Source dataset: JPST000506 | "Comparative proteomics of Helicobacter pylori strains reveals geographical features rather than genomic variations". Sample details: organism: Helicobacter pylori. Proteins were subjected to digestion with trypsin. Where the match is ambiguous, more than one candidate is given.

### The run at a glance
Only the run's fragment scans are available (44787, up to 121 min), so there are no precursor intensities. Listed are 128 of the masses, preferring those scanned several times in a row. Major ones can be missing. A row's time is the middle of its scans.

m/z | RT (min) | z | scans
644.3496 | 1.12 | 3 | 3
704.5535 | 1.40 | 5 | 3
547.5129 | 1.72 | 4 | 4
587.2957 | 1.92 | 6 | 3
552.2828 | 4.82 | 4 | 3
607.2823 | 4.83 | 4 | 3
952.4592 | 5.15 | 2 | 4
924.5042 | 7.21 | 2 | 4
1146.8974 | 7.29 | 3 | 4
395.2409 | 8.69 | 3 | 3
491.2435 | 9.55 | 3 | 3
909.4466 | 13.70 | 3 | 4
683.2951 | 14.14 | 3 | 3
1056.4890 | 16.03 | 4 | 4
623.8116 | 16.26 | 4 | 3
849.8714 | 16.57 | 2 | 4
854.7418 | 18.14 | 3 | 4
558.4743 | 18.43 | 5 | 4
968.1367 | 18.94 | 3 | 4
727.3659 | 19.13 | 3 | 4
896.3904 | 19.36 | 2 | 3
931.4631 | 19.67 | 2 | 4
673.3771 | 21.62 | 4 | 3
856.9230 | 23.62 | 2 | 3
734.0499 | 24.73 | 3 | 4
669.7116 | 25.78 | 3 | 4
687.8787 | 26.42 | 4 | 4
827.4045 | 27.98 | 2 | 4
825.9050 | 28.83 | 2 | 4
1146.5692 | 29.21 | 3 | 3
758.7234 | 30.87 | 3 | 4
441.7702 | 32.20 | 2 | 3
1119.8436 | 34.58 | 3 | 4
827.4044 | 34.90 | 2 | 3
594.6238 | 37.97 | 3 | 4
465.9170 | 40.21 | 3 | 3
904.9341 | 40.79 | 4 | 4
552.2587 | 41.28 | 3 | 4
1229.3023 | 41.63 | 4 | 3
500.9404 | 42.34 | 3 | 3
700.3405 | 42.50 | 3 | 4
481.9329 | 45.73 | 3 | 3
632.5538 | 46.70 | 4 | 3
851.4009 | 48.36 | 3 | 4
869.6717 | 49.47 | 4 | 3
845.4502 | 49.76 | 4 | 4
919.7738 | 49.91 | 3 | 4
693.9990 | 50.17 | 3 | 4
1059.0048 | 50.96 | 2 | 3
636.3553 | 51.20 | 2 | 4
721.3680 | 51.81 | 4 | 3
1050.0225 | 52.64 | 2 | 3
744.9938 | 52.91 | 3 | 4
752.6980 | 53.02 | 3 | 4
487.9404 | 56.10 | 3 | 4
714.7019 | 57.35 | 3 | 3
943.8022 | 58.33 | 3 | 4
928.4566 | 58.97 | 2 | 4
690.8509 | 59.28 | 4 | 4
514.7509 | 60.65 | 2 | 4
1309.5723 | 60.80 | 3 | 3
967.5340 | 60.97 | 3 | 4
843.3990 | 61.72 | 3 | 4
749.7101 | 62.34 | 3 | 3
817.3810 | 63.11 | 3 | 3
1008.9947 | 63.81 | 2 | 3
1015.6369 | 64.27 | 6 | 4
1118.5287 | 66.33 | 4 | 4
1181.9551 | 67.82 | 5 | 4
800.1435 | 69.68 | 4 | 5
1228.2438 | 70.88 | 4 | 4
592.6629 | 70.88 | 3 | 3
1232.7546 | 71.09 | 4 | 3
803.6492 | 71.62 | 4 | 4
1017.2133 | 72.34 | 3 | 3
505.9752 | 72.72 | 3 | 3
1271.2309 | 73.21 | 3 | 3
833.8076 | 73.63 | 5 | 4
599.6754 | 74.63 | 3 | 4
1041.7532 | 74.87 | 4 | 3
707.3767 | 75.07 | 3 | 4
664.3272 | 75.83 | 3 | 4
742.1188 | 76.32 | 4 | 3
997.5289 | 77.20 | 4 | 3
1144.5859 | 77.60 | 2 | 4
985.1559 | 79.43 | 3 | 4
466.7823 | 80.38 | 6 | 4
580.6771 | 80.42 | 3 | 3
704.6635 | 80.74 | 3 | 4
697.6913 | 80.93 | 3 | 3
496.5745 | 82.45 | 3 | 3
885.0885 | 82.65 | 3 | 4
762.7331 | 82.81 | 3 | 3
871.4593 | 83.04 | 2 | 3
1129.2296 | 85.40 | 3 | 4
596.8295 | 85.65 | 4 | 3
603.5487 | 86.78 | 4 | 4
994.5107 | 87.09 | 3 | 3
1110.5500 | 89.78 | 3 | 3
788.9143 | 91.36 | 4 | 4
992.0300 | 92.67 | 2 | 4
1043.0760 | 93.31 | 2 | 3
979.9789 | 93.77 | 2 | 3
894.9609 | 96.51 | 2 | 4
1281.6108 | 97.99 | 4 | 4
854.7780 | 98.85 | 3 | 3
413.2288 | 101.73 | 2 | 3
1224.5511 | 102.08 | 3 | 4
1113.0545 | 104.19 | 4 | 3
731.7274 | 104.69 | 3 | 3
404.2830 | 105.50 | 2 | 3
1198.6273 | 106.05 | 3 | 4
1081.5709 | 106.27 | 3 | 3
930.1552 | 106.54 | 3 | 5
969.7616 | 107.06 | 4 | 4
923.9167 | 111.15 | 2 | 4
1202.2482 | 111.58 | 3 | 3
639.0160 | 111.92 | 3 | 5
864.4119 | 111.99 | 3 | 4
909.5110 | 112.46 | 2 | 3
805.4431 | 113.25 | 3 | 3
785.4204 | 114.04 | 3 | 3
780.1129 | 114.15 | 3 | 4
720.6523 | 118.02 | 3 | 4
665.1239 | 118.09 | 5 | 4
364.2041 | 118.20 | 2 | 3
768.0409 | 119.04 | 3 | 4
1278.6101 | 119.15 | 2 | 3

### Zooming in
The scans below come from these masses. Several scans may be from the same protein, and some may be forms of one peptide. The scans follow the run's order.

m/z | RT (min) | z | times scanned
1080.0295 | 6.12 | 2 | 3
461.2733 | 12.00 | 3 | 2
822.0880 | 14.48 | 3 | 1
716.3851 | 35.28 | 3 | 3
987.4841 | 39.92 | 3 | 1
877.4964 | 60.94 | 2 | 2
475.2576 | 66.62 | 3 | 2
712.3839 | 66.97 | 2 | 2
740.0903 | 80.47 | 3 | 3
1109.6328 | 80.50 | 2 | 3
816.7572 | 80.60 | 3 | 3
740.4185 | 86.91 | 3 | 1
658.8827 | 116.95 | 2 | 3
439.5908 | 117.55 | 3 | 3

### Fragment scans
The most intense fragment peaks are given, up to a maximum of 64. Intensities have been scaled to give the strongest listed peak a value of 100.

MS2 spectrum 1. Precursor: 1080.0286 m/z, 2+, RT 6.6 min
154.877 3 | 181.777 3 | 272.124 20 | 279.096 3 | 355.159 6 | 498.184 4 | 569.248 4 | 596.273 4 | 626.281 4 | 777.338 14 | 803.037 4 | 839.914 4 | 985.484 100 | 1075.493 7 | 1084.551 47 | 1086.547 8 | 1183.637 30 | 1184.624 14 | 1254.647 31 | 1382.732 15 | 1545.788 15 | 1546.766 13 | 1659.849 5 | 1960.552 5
Putative peptide: N[Deamidated]GVVENYQAVVPSTWNAGPR, probable, 85%
Peak labels:
154.877 3 unassigned | 181.777 3 unassigned | 272.124 20 b3 | 279.096 3 unassigned | 355.159 6 unassigned | 498.184 4 unassigned | 569.248 4 unassigned | 596.273 4 b6-H2O | 626.281 4 unassigned | 777.338 14 b7 | 803.037 4 unassigned | 839.914 4 unassigned | 985.484 100 y9 | 1075.493 7 b10 | 1084.551 47 y10 | 1086.547 8 unassigned | 1183.637 30 y11 | 1184.624 14 unassigned | 1254.647 31 y12 | 1382.732 15 y13 | 1545.788 15 y14 | 1546.766 13 unassigned | 1659.849 5 y15 | 1960.552 5 unassigned

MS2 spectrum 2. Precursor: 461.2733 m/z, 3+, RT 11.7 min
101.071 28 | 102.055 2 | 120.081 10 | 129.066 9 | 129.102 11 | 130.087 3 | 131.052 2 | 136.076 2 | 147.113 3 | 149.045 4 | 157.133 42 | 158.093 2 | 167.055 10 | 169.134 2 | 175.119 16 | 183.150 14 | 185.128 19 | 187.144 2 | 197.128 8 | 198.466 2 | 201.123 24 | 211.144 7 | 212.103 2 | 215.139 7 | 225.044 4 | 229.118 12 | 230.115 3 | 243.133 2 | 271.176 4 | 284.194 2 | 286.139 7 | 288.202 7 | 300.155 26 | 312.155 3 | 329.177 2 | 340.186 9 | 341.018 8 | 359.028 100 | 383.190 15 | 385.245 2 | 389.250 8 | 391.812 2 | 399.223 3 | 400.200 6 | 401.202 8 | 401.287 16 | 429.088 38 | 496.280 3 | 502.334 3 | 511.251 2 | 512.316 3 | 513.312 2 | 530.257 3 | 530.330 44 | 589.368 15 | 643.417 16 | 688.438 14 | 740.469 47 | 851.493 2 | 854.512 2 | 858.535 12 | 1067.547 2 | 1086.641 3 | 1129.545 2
Putative peptide: IADLTQPLEIIR, probable, 95%
Peak labels:
101.071 28 imm Q | 102.055 2 imm E | 120.081 10 unassigned | 129.066 9 unassigned | 129.102 11 unassigned | 130.087 3 unassigned | 131.052 2 unassigned | 136.076 2 unassigned | 147.113 3 unassigned | 149.045 4 unassigned | 157.133 42 a2 | 158.093 2 y1-NH3 | 167.055 10 unassigned | 169.134 2 unassigned | 175.119 16 y1 | 183.150 14 unassigned | 185.128 19 b2 | 187.144 2 unassigned | 197.128 8 unassigned | 198.466 2 unassigned | 201.123 24 unassigned | 211.144 7 unassigned | 212.103 2 unassigned | 215.139 7 unassigned | 225.044 4 unassigned | 229.118 12 unassigned | 230.115 3 unassigned | 243.133 2 unassigned | 271.176 4 y2-NH3 | 284.194 2 unassigned | 286.139 7 unassigned | 288.202 7 y2 | 300.155 26 b3 | 312.155 3 unassigned | 329.177 2 unassigned | 340.186 9 PLE internal | 341.018 8 unassigned | 359.028 100 unassigned | 383.190 15 unassigned | 385.245 2 unassigned | 389.250 8 unassigned | 391.812 2 unassigned | 399.223 3 unassigned | 400.200 6 unassigned | 401.202 8 ADLT internal | 401.287 16 y3 | 429.088 38 unassigned | 496.280 3 b5-H2O | 502.334 3 unassigned | 511.251 2 unassigned | 512.316 3 y4-H2O | 513.312 2 unassigned | 530.257 3 unassigned | 530.330 44 y4 | 589.368 15 unassigned | 643.417 16 y5 | 688.438 14 unassigned | 740.469 47 y6 | 851.493 2 y7-NH3 | 854.512 2 unassigned | 858.535 12 unassigned | 1067.547 2 unassigned | 1086.641 3 unassigned | 1129.545 2 unassigned

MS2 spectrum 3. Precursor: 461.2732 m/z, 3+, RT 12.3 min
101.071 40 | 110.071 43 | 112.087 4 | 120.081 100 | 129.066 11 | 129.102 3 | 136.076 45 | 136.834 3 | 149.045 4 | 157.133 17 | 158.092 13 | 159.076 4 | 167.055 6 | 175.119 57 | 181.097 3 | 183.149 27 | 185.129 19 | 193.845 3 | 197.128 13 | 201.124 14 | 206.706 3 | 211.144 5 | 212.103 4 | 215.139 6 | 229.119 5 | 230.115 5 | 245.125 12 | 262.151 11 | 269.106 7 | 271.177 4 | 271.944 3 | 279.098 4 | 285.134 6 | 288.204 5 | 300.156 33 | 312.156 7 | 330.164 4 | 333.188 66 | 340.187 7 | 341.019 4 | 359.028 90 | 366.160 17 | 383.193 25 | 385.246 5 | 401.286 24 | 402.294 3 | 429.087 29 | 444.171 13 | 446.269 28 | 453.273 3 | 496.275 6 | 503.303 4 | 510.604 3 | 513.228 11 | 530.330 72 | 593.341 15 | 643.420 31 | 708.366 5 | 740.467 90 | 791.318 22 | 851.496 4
Same precursor as scan 2. Shared peaks include scan 2's b2, b3, y1, y2, y3, y4, y5 and y6.
Putative peptide: IADLTQPLEIIR, confident, 99%
Peak labels:
101.071 40 imm Q | 110.071 43 unassigned | 112.087 4 imm R-NH3 | 120.081 100 unassigned | 129.066 11 unassigned | 129.102 3 unassigned | 136.076 45 unassigned | 136.834 3 unassigned | 149.045 4 unassigned | 157.133 17 a2 | 158.092 13 y1-NH3 | 159.076 4 unassigned | 167.055 6 unassigned | 175.119 57 y1 | 181.097 3 unassigned | 183.149 27 unassigned | 185.129 19 b2 | 193.845 3 unassigned | 197.128 13 unassigned | 201.124 14 unassigned | 206.706 3 unassigned | 211.144 5 unassigned | 212.103 4 unassigned | 215.139 6 unassigned | 229.119 5 unassigned | 230.115 5 unassigned | 245.125 12 unassigned | 262.151 11 unassigned | 269.106 7 unassigned | 271.177 4 y2-NH3 | 271.944 3 unassigned | 279.098 4 unassigned | 285.134 6 unassigned | 288.204 5 y2 | 300.156 33 b3 | 312.156 7 DLT-H2O internal | 330.164 4 DLT internal | 333.188 66 unassigned | 340.187 7 PLE internal | 341.019 4 unassigned | 359.028 90 unassigned | 366.160 17 unassigned | 383.193 25 unassigned | 385.246 5 unassigned | 401.286 24 y3 | 402.294 3 unassigned | 429.087 29 unassigned | 444.171 13 unassigned | 446.269 28 unassigned | 453.273 3 PLEI internal | 496.275 6 b5-H2O | 503.303 4 unassigned | 510.604 3 unassigned | 513.228 11 unassigned | 530.330 72 y4 | 593.341 15 unassigned | 643.420 31 y5 | 708.366 5 unassigned | 740.467 90 y6 | 791.318 22 unassigned | 851.496 4 y7-NH3

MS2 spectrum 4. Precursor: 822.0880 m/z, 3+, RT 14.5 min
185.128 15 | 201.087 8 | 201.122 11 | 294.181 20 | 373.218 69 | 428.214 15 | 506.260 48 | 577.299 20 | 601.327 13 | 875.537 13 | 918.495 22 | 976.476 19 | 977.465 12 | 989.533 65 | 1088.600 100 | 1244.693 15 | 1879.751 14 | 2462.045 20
Putative peptide: QPHPQSLTVGGVTSVM[Oxidation]DILDPTR, possible, 60%
Peak labels:
185.128 15 unassigned | 201.087 8 unassigned | 201.122 11 unassigned | 294.181 20 unassigned | 373.218 69 y3 | 428.214 15 unassigned | 506.260 48 unassigned | 577.299 20 unassigned | 601.327 13 y5 | 875.537 13 unassigned | 918.495 22 unassigned | 976.476 19 y8 | 977.465 12 unassigned | 989.533 65 unassigned | 1088.600 100 unassigned | 1244.693 15 unassigned | 1879.751 14 unassigned | 2462.045 20 unassigned

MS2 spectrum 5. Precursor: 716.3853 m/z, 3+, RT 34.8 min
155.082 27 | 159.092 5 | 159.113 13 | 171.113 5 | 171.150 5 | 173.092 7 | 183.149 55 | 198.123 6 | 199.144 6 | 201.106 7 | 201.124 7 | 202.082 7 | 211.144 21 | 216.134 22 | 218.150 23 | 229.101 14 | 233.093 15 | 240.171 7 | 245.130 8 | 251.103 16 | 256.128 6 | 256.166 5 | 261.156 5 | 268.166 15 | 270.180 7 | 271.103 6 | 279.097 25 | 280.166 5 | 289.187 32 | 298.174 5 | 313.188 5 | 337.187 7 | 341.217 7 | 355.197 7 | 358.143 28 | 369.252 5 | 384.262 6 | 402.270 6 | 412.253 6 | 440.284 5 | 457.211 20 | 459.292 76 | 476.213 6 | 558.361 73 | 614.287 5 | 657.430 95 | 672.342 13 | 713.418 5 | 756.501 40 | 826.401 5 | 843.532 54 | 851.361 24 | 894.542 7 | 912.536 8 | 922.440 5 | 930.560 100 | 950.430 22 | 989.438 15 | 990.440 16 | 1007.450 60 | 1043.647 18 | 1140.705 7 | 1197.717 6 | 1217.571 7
Putative peptide: YDSKPMEVGPLSSVVVGLAAK, confident, 99%
Peak labels:
155.082 27 GP internal | 159.092 5 unassigned | 159.113 13 unassigned | 171.113 5 GL internal | 171.150 5 VV-CO internal | 173.092 7 unassigned | 183.149 55 PL-CO internal | 198.123 6 SK-H2O internal | 199.144 6 VV internal | 201.106 7 PM-CO internal | 201.124 7 y2-NH3 | 202.082 7 unassigned | 211.144 21 PL internal | 216.134 22 SK internal | 218.150 23 y2 | 229.101 14 PM internal | 233.093 15 unassigned | 240.171 7 unassigned | 245.130 8 unassigned | 251.103 16 a2 | 256.128 6 unassigned | 256.166 5 VVG internal | 261.156 5 unassigned | 268.166 15 GPL internal | 270.180 7 VGL internal | 271.103 6 unassigned | 279.097 25 b2 | 280.166 5 PLS-H2O internal | 289.187 32 y3 | 298.174 5 PLS internal | 313.188 5 SKP internal | 337.187 7 unassigned | 341.217 7 VGLA internal | 355.197 7 GPLS internal | 358.143 28 PME internal | 369.252 5 VVGL internal | 384.262 6 y4-H2O | 402.270 6 y4 | 412.253 6 unassigned | 440.284 5 unassigned | 457.211 20 PMEV internal | 459.292 76 y5 | 476.213 6 b4-H2O | 558.361 73 y6 | 614.287 5 unassigned | 657.430 95 y7 | 672.342 13 unassigned | 713.418 5 y15^2 | 756.501 40 y8 | 826.401 5 unassigned | 843.532 54 y9 | 851.361 24 b7 | 894.542 7 unassigned | 912.536 8 unassigned | 922.440 5 a8 | 930.560 100 y10 | 950.430 22 b8 | 989.438 15 b9-H2O | 990.440 16 b9-H2O M+1 | 1007.450 60 b9 | 1043.647 18 y11 | 1140.705 7 y12 | 1197.717 6 y13 | 1217.571 7 unassigned

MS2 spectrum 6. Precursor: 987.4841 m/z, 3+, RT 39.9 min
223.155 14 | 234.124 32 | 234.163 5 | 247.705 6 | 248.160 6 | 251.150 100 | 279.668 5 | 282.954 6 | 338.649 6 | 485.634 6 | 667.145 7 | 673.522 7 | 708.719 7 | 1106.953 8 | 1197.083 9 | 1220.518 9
Putative peptide: LHPIDESLIKEEVTHSWYQYEDTK, possible, 60%
Peak labels:
223.155 14 a2 | 234.124 32 unassigned | 234.163 5 unassigned | 247.705 6 unassigned | 248.160 6 y2 | 251.150 100 b2 | 279.668 5 unassigned | 282.954 6 unassigned | 338.649 6 unassigned | 485.634 6 unassigned | 667.145 7 unassigned | 673.522 7 unassigned | 708.719 7 unassigned | 1106.953 8 unassigned | 1197.083 9 unassigned | 1220.518 9 unassigned

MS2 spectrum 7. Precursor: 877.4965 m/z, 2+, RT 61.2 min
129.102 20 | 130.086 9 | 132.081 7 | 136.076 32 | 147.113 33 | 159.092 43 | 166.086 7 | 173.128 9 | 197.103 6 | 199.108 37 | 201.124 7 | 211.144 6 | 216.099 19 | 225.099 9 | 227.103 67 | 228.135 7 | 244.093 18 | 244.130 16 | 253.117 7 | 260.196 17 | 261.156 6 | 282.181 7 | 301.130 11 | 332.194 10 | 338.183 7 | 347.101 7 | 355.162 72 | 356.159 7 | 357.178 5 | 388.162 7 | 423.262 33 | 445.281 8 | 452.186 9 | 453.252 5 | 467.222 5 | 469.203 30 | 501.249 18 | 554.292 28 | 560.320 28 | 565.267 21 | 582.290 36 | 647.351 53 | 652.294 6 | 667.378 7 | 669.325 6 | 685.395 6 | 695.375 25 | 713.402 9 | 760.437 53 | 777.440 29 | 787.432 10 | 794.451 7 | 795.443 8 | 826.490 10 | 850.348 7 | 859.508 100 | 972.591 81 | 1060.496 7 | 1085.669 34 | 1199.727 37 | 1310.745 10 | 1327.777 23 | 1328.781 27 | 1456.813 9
Putative peptide: LSPEQNLIVLSHYLK, confident, 99%
Peak labels:
129.102 20 y1-H2O | 130.086 9 y1-NH3 | 132.081 7 unassigned | 136.076 32 imm Y | 147.113 33 y1 | 159.092 43 unassigned | 166.086 7 unassigned | 173.128 9 a2 | 197.103 6 SH-CO internal | 199.108 37 PE-CO internal | 201.124 7 b2 | 211.144 6 unassigned | 216.099 19 unassigned | 225.099 9 SH internal | 227.103 67 PE internal | 228.135 7 NL internal | 244.093 18 unassigned | 244.130 16 unassigned | 253.117 7 unassigned | 260.196 17 y2 | 261.156 6 unassigned | 282.181 7 unassigned | 301.130 11 HY internal | 332.194 10 unassigned | 338.183 7 LSH internal | 347.101 7 unassigned | 355.162 72 PEQ internal | 356.159 7 unassigned | 357.178 5 unassigned | 388.162 7 SHY internal | 423.262 33 y3 | 445.281 8 unassigned | 452.186 9 unassigned | 453.252 5 unassigned | 467.222 5 unassigned | 469.203 30 PEQN internal | 501.249 18 LSHY internal | 554.292 28 unassigned | 560.320 28 y4 | 565.267 21 unassigned | 582.290 36 PEQNL internal | 647.351 53 y5 | 652.294 6 b6-NH3 | 667.378 7 unassigned | 669.325 6 b6 | 685.395 6 unassigned | 695.375 25 PEQNLI internal | 713.402 9 unassigned | 760.437 53 y6 | 777.440 29 y13^2 | 787.432 10 unassigned | 794.451 7 unassigned | 795.443 8 b14-H2O^2 | 826.490 10 unassigned | 850.348 7 unassigned | 859.508 100 y7 | 972.591 81 y8 | 1060.496 7 unassigned | 1085.669 34 y9 | 1199.727 37 y10 | 1310.745 10 y11-NH3 | 1327.777 23 y11 | 1328.781 27 y11 M+1 | 1456.813 9 y12

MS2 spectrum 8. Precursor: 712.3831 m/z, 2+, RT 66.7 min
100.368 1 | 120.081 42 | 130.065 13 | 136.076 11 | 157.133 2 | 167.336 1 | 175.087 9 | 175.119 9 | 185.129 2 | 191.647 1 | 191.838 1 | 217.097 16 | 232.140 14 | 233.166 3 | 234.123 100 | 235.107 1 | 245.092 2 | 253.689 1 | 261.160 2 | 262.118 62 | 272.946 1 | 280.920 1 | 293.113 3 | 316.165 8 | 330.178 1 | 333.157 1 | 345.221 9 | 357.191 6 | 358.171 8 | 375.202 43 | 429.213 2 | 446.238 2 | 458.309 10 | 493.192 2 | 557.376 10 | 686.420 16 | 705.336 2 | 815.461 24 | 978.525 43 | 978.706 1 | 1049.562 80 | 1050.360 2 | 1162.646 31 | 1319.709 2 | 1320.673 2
Putative peptide: NFIAYEEVLLGR, confident, 99%
Peak labels:
100.368 1 unassigned | 120.081 42 imm F | 130.065 13 unassigned | 136.076 11 imm Y | 157.133 2 IA-CO internal | 167.336 1 unassigned | 175.087 9 unassigned | 175.119 9 y1 | 185.129 2 IA internal | 191.647 1 unassigned | 191.838 1 unassigned | 217.097 16 unassigned | 232.140 14 y2 | 233.166 3 FI-CO internal | 234.123 100 a2 | 235.107 1 AY internal | 245.092 2 b2-NH3 | 253.689 1 unassigned | 261.160 2 FI internal | 262.118 62 b2 | 272.946 1 unassigned | 280.920 1 unassigned | 293.113 3 YE internal | 316.165 8 unassigned | 330.178 1 unassigned | 333.157 1 unassigned | 345.221 9 y3 | 357.191 6 b3-H2O | 358.171 8 unassigned | 375.202 43 b3 | 429.213 2 b4-NH3 | 446.238 2 b4 | 458.309 10 y4 | 493.192 2 AYEE internal | 557.376 10 y5 | 686.420 16 y6 | 705.336 2 unassigned | 815.461 24 y7 | 978.525 43 y8 | 978.706 1 unassigned | 1049.562 80 y9 | 1050.360 2 unassigned | 1162.646 31 y10 | 1319.709 2 unassigned | 1320.673 2 unassigned

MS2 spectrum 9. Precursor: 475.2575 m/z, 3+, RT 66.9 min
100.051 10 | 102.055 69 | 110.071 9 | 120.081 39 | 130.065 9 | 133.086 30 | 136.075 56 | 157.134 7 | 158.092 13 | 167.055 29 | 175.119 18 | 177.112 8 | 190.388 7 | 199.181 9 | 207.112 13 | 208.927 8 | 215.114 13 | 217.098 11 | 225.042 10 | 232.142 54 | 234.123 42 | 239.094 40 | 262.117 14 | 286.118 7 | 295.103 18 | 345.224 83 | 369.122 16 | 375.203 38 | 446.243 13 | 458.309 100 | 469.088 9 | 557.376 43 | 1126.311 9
Same neutral mass as scan 8, at another charge and at about the same time. Recurring here: scan 8's b2, b3, b4, y1, y2, y3, y4 and y5.
Putative peptide: NFIAYEEVLLGR, confident, 99%
Peak labels:
100.051 10 unassigned | 102.055 69 imm E | 110.071 9 unassigned | 120.081 39 imm F | 130.065 9 unassigned | 133.086 30 unassigned | 136.075 56 imm Y | 157.134 7 unassigned | 158.092 13 y1-NH3 | 167.055 29 unassigned | 175.119 18 y1 | 177.112 8 unassigned | 190.388 7 unassigned | 199.181 9 unassigned | 207.112 13 unassigned | 208.927 8 unassigned | 215.114 13 y2-NH3 | 217.098 11 unassigned | 225.042 10 unassigned | 232.142 54 y2 | 234.123 42 a2 | 239.094 40 unassigned | 262.117 14 b2 | 286.118 7 unassigned | 295.103 18 unassigned | 345.224 83 y3 | 369.122 16 unassigned | 375.203 38 b3 | 446.243 13 b4 | 458.309 100 y4 | 469.088 9 unassigned | 557.376 43 y5 | 1126.311 9 unassigned

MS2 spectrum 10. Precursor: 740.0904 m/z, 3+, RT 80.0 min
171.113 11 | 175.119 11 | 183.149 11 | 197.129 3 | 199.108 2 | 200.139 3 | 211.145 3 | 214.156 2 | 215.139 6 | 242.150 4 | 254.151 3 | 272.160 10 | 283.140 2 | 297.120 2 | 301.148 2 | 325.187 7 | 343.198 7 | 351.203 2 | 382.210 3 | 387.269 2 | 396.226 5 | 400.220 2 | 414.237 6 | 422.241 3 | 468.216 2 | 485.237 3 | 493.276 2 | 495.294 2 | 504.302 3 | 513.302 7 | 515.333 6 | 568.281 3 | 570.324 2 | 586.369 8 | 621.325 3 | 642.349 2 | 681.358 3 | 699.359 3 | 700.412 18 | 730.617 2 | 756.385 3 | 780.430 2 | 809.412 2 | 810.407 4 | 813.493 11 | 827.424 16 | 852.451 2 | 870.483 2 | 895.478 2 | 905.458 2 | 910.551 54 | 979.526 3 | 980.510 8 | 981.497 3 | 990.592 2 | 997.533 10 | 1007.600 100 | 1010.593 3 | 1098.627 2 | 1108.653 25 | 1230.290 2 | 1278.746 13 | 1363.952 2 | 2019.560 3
Putative peptide: AGITAVENALGITPPLNAQLVR, confident, 99%
Peak labels:
171.113 11 GI internal | 175.119 11 y1 | 183.149 11 PL-CO internal | 197.129 3 IT-H2O internal | 199.108 2 TP internal | 200.139 3 unassigned | 211.145 3 PL internal | 214.156 2 a3 | 215.139 6 IT internal | 242.150 4 b3 | 254.151 3 GIT-H2O internal | 272.160 10 GIT internal | 283.140 2 unassigned | 297.120 2 unassigned | 301.148 2 unassigned | 325.187 7 b4-H2O | 343.198 7 b4 | 351.203 2 unassigned | 382.210 3 unassigned | 387.269 2 y3 | 396.226 5 b5-H2O | 400.220 2 unassigned | 414.237 6 b5 | 422.241 3 PPLN internal | 468.216 2 unassigned | 485.237 3 unassigned | 493.276 2 PPLNA internal | 495.294 2 b6-H2O | 504.302 3 y9^2 | 513.302 7 b6 | 515.333 6 y4 | 568.281 3 unassigned | 570.324 2 unassigned | 586.369 8 y5 | 621.325 3 unassigned | 642.349 2 b7 | 681.358 3 unassigned | 699.359 3 unassigned | 700.412 18 y6 | 730.617 2 unassigned | 756.385 3 b8 | 780.430 2 unassigned | 809.412 2 b9-H2O | 810.407 4 b9-NH3 | 813.493 11 y7 | 827.424 16 b9 | 852.451 2 unassigned | 870.483 2 unassigned | 895.478 2 unassigned | 905.458 2 unassigned | 910.551 54 y8 | 979.526 3 b11-H2O | 980.510 8 b11-NH3 | 981.497 3 unassigned | 990.592 2 y9-NH3 | 997.533 10 b11 | 1007.600 100 y9 | 1010.593 3 unassigned | 1098.627 2 unassigned | 1108.653 25 y10 | 1230.290 2 unassigned | 1278.746 13 y12 | 1363.952 2 unassigned | 2019.560 3 unassigned

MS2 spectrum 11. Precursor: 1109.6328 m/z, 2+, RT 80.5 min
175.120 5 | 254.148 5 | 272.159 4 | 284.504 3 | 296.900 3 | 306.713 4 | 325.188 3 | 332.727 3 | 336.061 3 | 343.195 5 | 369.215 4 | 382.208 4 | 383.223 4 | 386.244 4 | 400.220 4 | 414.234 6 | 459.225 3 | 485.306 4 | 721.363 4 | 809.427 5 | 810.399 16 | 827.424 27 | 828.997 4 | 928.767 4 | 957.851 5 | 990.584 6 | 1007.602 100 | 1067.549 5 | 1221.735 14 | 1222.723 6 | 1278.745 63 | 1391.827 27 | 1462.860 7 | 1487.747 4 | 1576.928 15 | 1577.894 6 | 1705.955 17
Same neutral mass as scan 10, in a different charge state. The peaks in common include that scan's b4, b5, b9, y1, y9 and y12.
Putative peptide: AGITAVENALGITPPLNAQLVR, probable, 90%
Peak labels:
175.120 5 y1 | 254.148 5 GIT-H2O internal | 272.159 4 GIT internal | 284.504 3 unassigned | 296.900 3 unassigned | 306.713 4 unassigned | 325.188 3 b4-H2O | 332.727 3 unassigned | 336.061 3 unassigned | 343.195 5 b4 | 369.215 4 GITP internal | 382.208 4 unassigned | 383.223 4 unassigned | 386.244 4 unassigned | 400.220 4 unassigned | 414.234 6 b5 | 459.225 3 unassigned | 485.306 4 unassigned | 721.363 4 unassigned | 809.427 5 b9-H2O | 810.399 16 b9-NH3 | 827.424 27 b9 | 828.997 4 unassigned | 928.767 4 unassigned | 957.851 5 unassigned | 990.584 6 y9-NH3 | 1007.602 100 y9 | 1067.549 5 unassigned | 1221.735 14 y11 | 1222.723 6 unassigned | 1278.745 63 y12 | 1391.827 27 y13 | 1462.860 7 y14 | 1487.747 4 unassigned | 1576.928 15 y15 | 1577.894 6 unassigned | 1705.955 17 y16

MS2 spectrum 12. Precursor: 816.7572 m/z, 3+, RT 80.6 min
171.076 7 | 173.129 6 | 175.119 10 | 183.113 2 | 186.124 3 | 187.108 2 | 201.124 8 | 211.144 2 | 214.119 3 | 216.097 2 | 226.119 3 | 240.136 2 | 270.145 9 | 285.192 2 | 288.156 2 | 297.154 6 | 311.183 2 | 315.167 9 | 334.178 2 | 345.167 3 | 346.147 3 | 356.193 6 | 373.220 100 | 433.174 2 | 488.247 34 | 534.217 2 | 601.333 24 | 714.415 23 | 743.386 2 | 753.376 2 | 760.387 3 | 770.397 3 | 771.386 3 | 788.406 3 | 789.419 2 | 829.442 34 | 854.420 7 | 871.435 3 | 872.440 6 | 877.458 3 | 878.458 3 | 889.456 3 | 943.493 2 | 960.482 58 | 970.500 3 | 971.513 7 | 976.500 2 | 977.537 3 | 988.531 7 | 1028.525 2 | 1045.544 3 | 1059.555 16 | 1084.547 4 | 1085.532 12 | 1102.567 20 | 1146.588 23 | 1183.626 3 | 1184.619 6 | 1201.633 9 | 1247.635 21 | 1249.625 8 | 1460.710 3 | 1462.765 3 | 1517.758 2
Putative peptide: QPHPQSLTVGGVTSVMDILDPTR, confident, 99%
Peak labels:
171.076 7 unassigned | 173.129 6 SL-CO internal | 175.119 10 y1 | 183.113 2 SL-H2O internal | 186.124 3 unassigned | 187.108 2 SV internal | 201.124 8 SL internal | 211.144 2 unassigned | 214.119 3 VGG internal | 216.097 2 QS internal | 226.119 3 b2 | 240.136 2 unassigned | 270.145 9 VTS-H2O internal | 285.192 2 unassigned | 288.156 2 VTS internal | 297.154 6 unassigned | 311.183 2 unassigned | 315.167 9 TVGG internal | 334.178 2 unassigned | 345.167 3 b3-H2O | 346.147 3 VMD internal | 356.193 6 y3-NH3 | 373.220 100 y3 | 433.174 2 SVMD internal | 488.247 34 y4 | 534.217 2 unassigned | 601.333 24 y5 | 714.415 23 y6 | 743.386 2 unassigned | 753.376 2 unassigned | 760.387 3 unassigned | 770.397 3 b7-H2O | 771.386 3 b7-NH3 | 788.406 3 b7 | 789.419 2 unassigned | 829.442 34 y7 | 854.420 7 unassigned | 871.435 3 unassigned | 872.440 6 unassigned | 877.458 3 unassigned | 878.458 3 unassigned | 889.456 3 b8 | 943.493 2 unassigned | 960.482 58 y8 | 970.500 3 unassigned | 971.513 7 unassigned | 976.500 2 unassigned | 977.537 3 unassigned | 988.531 7 b9 | 1028.525 2 b10-NH3 | 1045.544 3 b10 | 1059.555 16 y9 | 1084.547 4 b11-H2O | 1085.532 12 b11-NH3 | 1102.567 20 b11 | 1146.588 23 y10 | 1183.626 3 b12-H2O | 1184.619 6 b12-NH3 | 1201.633 9 b12 | 1247.635 21 y11 | 1249.625 8 unassigned | 1460.710 3 unassigned | 1462.765 3 unassigned | 1517.758 2 unassigned

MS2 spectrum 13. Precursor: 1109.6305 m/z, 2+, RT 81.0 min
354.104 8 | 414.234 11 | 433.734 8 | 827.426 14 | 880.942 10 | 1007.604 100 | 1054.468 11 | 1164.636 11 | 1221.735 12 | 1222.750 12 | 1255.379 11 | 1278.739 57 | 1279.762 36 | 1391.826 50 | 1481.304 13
Same neutral mass as scan 10, in a different charge state. The peaks in common include scan 10's b5, b9, y9 and y12.
Putative peptide: AGITAVENALGITPPLNAQLVR, possible, 60%
Peak labels:
354.104 8 unassigned | 414.234 11 b5 | 433.734 8 unassigned | 827.426 14 b9 | 880.942 10 unassigned | 1007.604 100 y9 | 1054.468 11 unassigned | 1164.636 11 unassigned | 1221.735 12 y11 | 1222.750 12 unassigned | 1255.379 11 unassigned | 1278.739 57 y12 | 1279.762 36 unassigned | 1391.826 50 y13 | 1481.304 13 unassigned

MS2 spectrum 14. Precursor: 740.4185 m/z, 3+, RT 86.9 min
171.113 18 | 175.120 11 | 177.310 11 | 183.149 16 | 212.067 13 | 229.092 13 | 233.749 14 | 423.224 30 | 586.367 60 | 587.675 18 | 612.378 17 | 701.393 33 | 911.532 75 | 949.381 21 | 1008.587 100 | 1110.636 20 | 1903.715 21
Against scan 10, this peptide measures about 0.98 Da heavier. The peaks in common include that scan's y1 and y5. Shifted by that mass: that scan's y6 to 701.393, y8 to 911.532, y9 to 1008.587.
Putative peptide: AGITAVENALGITPPLN[Deamidated]AQLVR, probable, 90%
Peak labels:
171.113 18 GI internal | 175.120 11 y1 | 177.310 11 unassigned | 183.149 16 unassigned | 212.067 13 unassigned | 229.092 13 unassigned | 233.749 14 unassigned | 423.224 30 PPLN[Deamidated] internal | 586.367 60 y5 | 587.675 18 unassigned | 612.378 17 unassigned | 701.393 33 y6 | 911.532 75 y8 | 949.381 21 unassigned | 1008.587 100 y9 | 1110.636 20 unassigned | 1903.715 21 unassigned

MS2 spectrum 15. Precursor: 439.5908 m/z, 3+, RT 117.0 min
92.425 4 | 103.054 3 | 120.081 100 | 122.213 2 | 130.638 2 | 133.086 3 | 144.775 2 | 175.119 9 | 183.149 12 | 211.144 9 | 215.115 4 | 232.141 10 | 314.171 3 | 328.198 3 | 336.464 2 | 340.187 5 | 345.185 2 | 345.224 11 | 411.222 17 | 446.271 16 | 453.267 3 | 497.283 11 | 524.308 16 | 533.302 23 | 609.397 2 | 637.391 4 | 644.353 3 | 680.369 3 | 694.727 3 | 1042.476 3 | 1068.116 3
Putative peptide: LPLEALFSTLGR, confident, 99%
Peak labels:
92.425 4 unassigned | 103.054 3 unassigned | 120.081 100 imm F | 122.213 2 unassigned | 130.638 2 unassigned | 133.086 3 unassigned | 144.775 2 unassigned | 175.119 9 y1 | 183.149 12 a2 | 211.144 9 b2 | 215.115 4 y2-NH3 | 232.141 10 y2 | 314.171 3 LEA internal | 328.198 3 y3-NH3 | 336.464 2 unassigned | 340.187 5 PLE internal | 345.185 2 unassigned | 345.224 11 y3 | 411.222 17 PLEA internal | 446.271 16 y4 | 453.267 3 b4 | 497.283 11 unassigned | 524.308 16 b5 | 533.302 23 y5 | 609.397 2 a6 | 637.391 4 b6 | 644.353 3 unassigned | 680.369 3 y6 | 694.727 3 unassigned | 1042.476 3 unassigned | 1068.116 3 unassigned

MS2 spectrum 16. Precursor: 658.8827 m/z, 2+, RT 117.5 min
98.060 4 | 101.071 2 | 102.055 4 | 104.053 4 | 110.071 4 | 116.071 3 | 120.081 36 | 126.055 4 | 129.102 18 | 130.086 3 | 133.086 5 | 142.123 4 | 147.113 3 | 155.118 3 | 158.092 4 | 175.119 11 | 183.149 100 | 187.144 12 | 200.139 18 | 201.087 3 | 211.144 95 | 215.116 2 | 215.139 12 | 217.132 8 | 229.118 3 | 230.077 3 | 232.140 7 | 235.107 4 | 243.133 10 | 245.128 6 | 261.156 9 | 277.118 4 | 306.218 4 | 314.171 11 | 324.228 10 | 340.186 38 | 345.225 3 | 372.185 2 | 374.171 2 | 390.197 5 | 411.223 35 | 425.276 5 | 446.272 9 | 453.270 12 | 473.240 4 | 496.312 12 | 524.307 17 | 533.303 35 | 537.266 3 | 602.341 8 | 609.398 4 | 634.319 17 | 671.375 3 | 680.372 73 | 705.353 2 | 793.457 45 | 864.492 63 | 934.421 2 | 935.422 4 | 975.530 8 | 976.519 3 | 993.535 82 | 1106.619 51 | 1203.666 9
Same neutral mass as scan 15, at another charge and at about the same time. Recurring here: that scan's b4, b5, y1, y2, y3, y4, y5 and y6.
Putative peptide: LPLEALFSTLGR, confident, 99%
Peak labels:
98.060 4 unassigned | 101.071 2 unassigned | 102.055 4 imm E | 104.053 4 unassigned | 110.071 4 unassigned | 116.071 3 unassigned | 120.081 36 imm F | 126.055 4 unassigned | 129.102 18 unassigned | 130.086 3 unassigned | 133.086 5 unassigned | 142.123 4 unassigned | 147.113 3 unassigned | 155.118 3 unassigned | 158.092 4 y1-NH3 | 175.119 11 y1 | 183.149 100 a2 | 187.144 12 TL-CO internal | 200.139 18 unassigned | 201.087 3 EA internal | 211.144 95 b2 | 215.116 2 y2-NH3 | 215.139 12 TL internal | 217.132 8 unassigned | 229.118 3 unassigned | 230.077 3 unassigned | 232.140 7 y2 | 235.107 4 FS internal | 243.133 10 LE internal | 245.128 6 unassigned | 261.156 9 unassigned | 277.118 4 unassigned | 306.218 4 b3-H2O | 314.171 11 LEA internal | 324.228 10 b3 | 340.186 38 PLE internal | 345.225 3 y3 | 372.185 2 unassigned | 374.171 2 unassigned | 390.197 5 unassigned | 411.223 35 PLEA internal | 425.276 5 a4 | 446.272 9 y4 | 453.270 12 b4 | 473.240 4 unassigned | 496.312 12 a5 | 524.307 17 b5 | 533.303 35 y5 | 537.266 3 unassigned | 602.341 8 y11^2 | 609.398 4 unassigned | 634.319 17 unassigned | 671.375 3 PLEALF internal | 680.372 73 y6 | 705.353 2 unassigned | 793.457 45 y7 | 864.492 63 y8 | 934.421 2 unassigned | 935.422 4 unassigned | 975.530 8 y9-H2O | 976.519 3 unassigned | 993.535 82 y9 | 1106.619 51 y10 | 1203.666 9 y11

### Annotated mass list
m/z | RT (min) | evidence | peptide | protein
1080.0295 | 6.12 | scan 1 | N[Deamidated]GVVENYQAVVPSTWNAGPR | Nickel-dependent hydrogenase large subunit (A0A7K1P1Y1)
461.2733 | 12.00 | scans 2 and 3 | IADLTQPLEIIR | Nickel-dependent hydrogenase large subunit (A0A7K1P1Y1)
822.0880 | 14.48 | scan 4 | QPHPQSLTVGGVTSVM[Oxidation]DILDPTR (uncertain) | Nickel-dependent hydrogenase large subunit (A0A7K1P1Y1), if the peptide is right
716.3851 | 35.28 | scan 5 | YDSKPMEVGPLSSVVVGLAAK | Nickel-dependent hydrogenase large subunit (A0A7K1P1Y1)
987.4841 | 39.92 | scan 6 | LHPIDESLIKEEVTHSWYQYEDTK (uncertain) | Nickel-dependent hydrogenase large subunit (A0A7K1P1Y1), if the peptide is right
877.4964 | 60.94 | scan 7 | LSPEQNLIVLSHYLK | Nickel-dependent hydrogenase large subunit (A0A7K1P1Y1)
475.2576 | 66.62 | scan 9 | NFIAYEEVLLGR | Nickel-dependent hydrogenase large subunit (A0A7K1P1Y1)
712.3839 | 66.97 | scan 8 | NFIAYEEVLLGR | Nickel-dependent hydrogenase large subunit (A0A7K1P1Y1)
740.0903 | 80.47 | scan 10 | AGITAVENALGITPPLNAQLVR | Nickel-dependent hydrogenase large subunit (A0A7K1P1Y1)
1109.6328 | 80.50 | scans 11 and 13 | AGITAVENALGITPPLNAQLVR | Nickel-dependent hydrogenase large subunit (A0A7K1P1Y1)
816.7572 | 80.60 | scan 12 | QPHPQSLTVGGVTSVMDILDPTR | Nickel-dependent hydrogenase large subunit (A0A7K1P1Y1)
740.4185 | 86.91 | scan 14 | AGITAVENALGITPPLN[Deamidated]AQLVR | Nickel-dependent hydrogenase large subunit (A0A7K1P1Y1)
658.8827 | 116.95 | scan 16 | LPLEALFSTLGR | Nickel-dependent hydrogenase large subunit (A0A7K1P1Y1)
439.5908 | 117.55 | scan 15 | LPLEALFSTLGR | Nickel-dependent hydrogenase large subunit (A0A7K1P1Y1)

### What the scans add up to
- Scans 1, 2, 3, 5, 7, 8, 9, 10, 11, 12, 14, 15 and 16: 8 peptides of Nickel-dependent hydrogenase large subunit (F7218_07490, A0A7K1P1Y1). These scans cover residues 72-93, 181-195, 214-236, 280-291, 382-402, 419-430, 495-514 and 532-543 of its 578 residues. Scans 4, 6 and 13 may belong here too.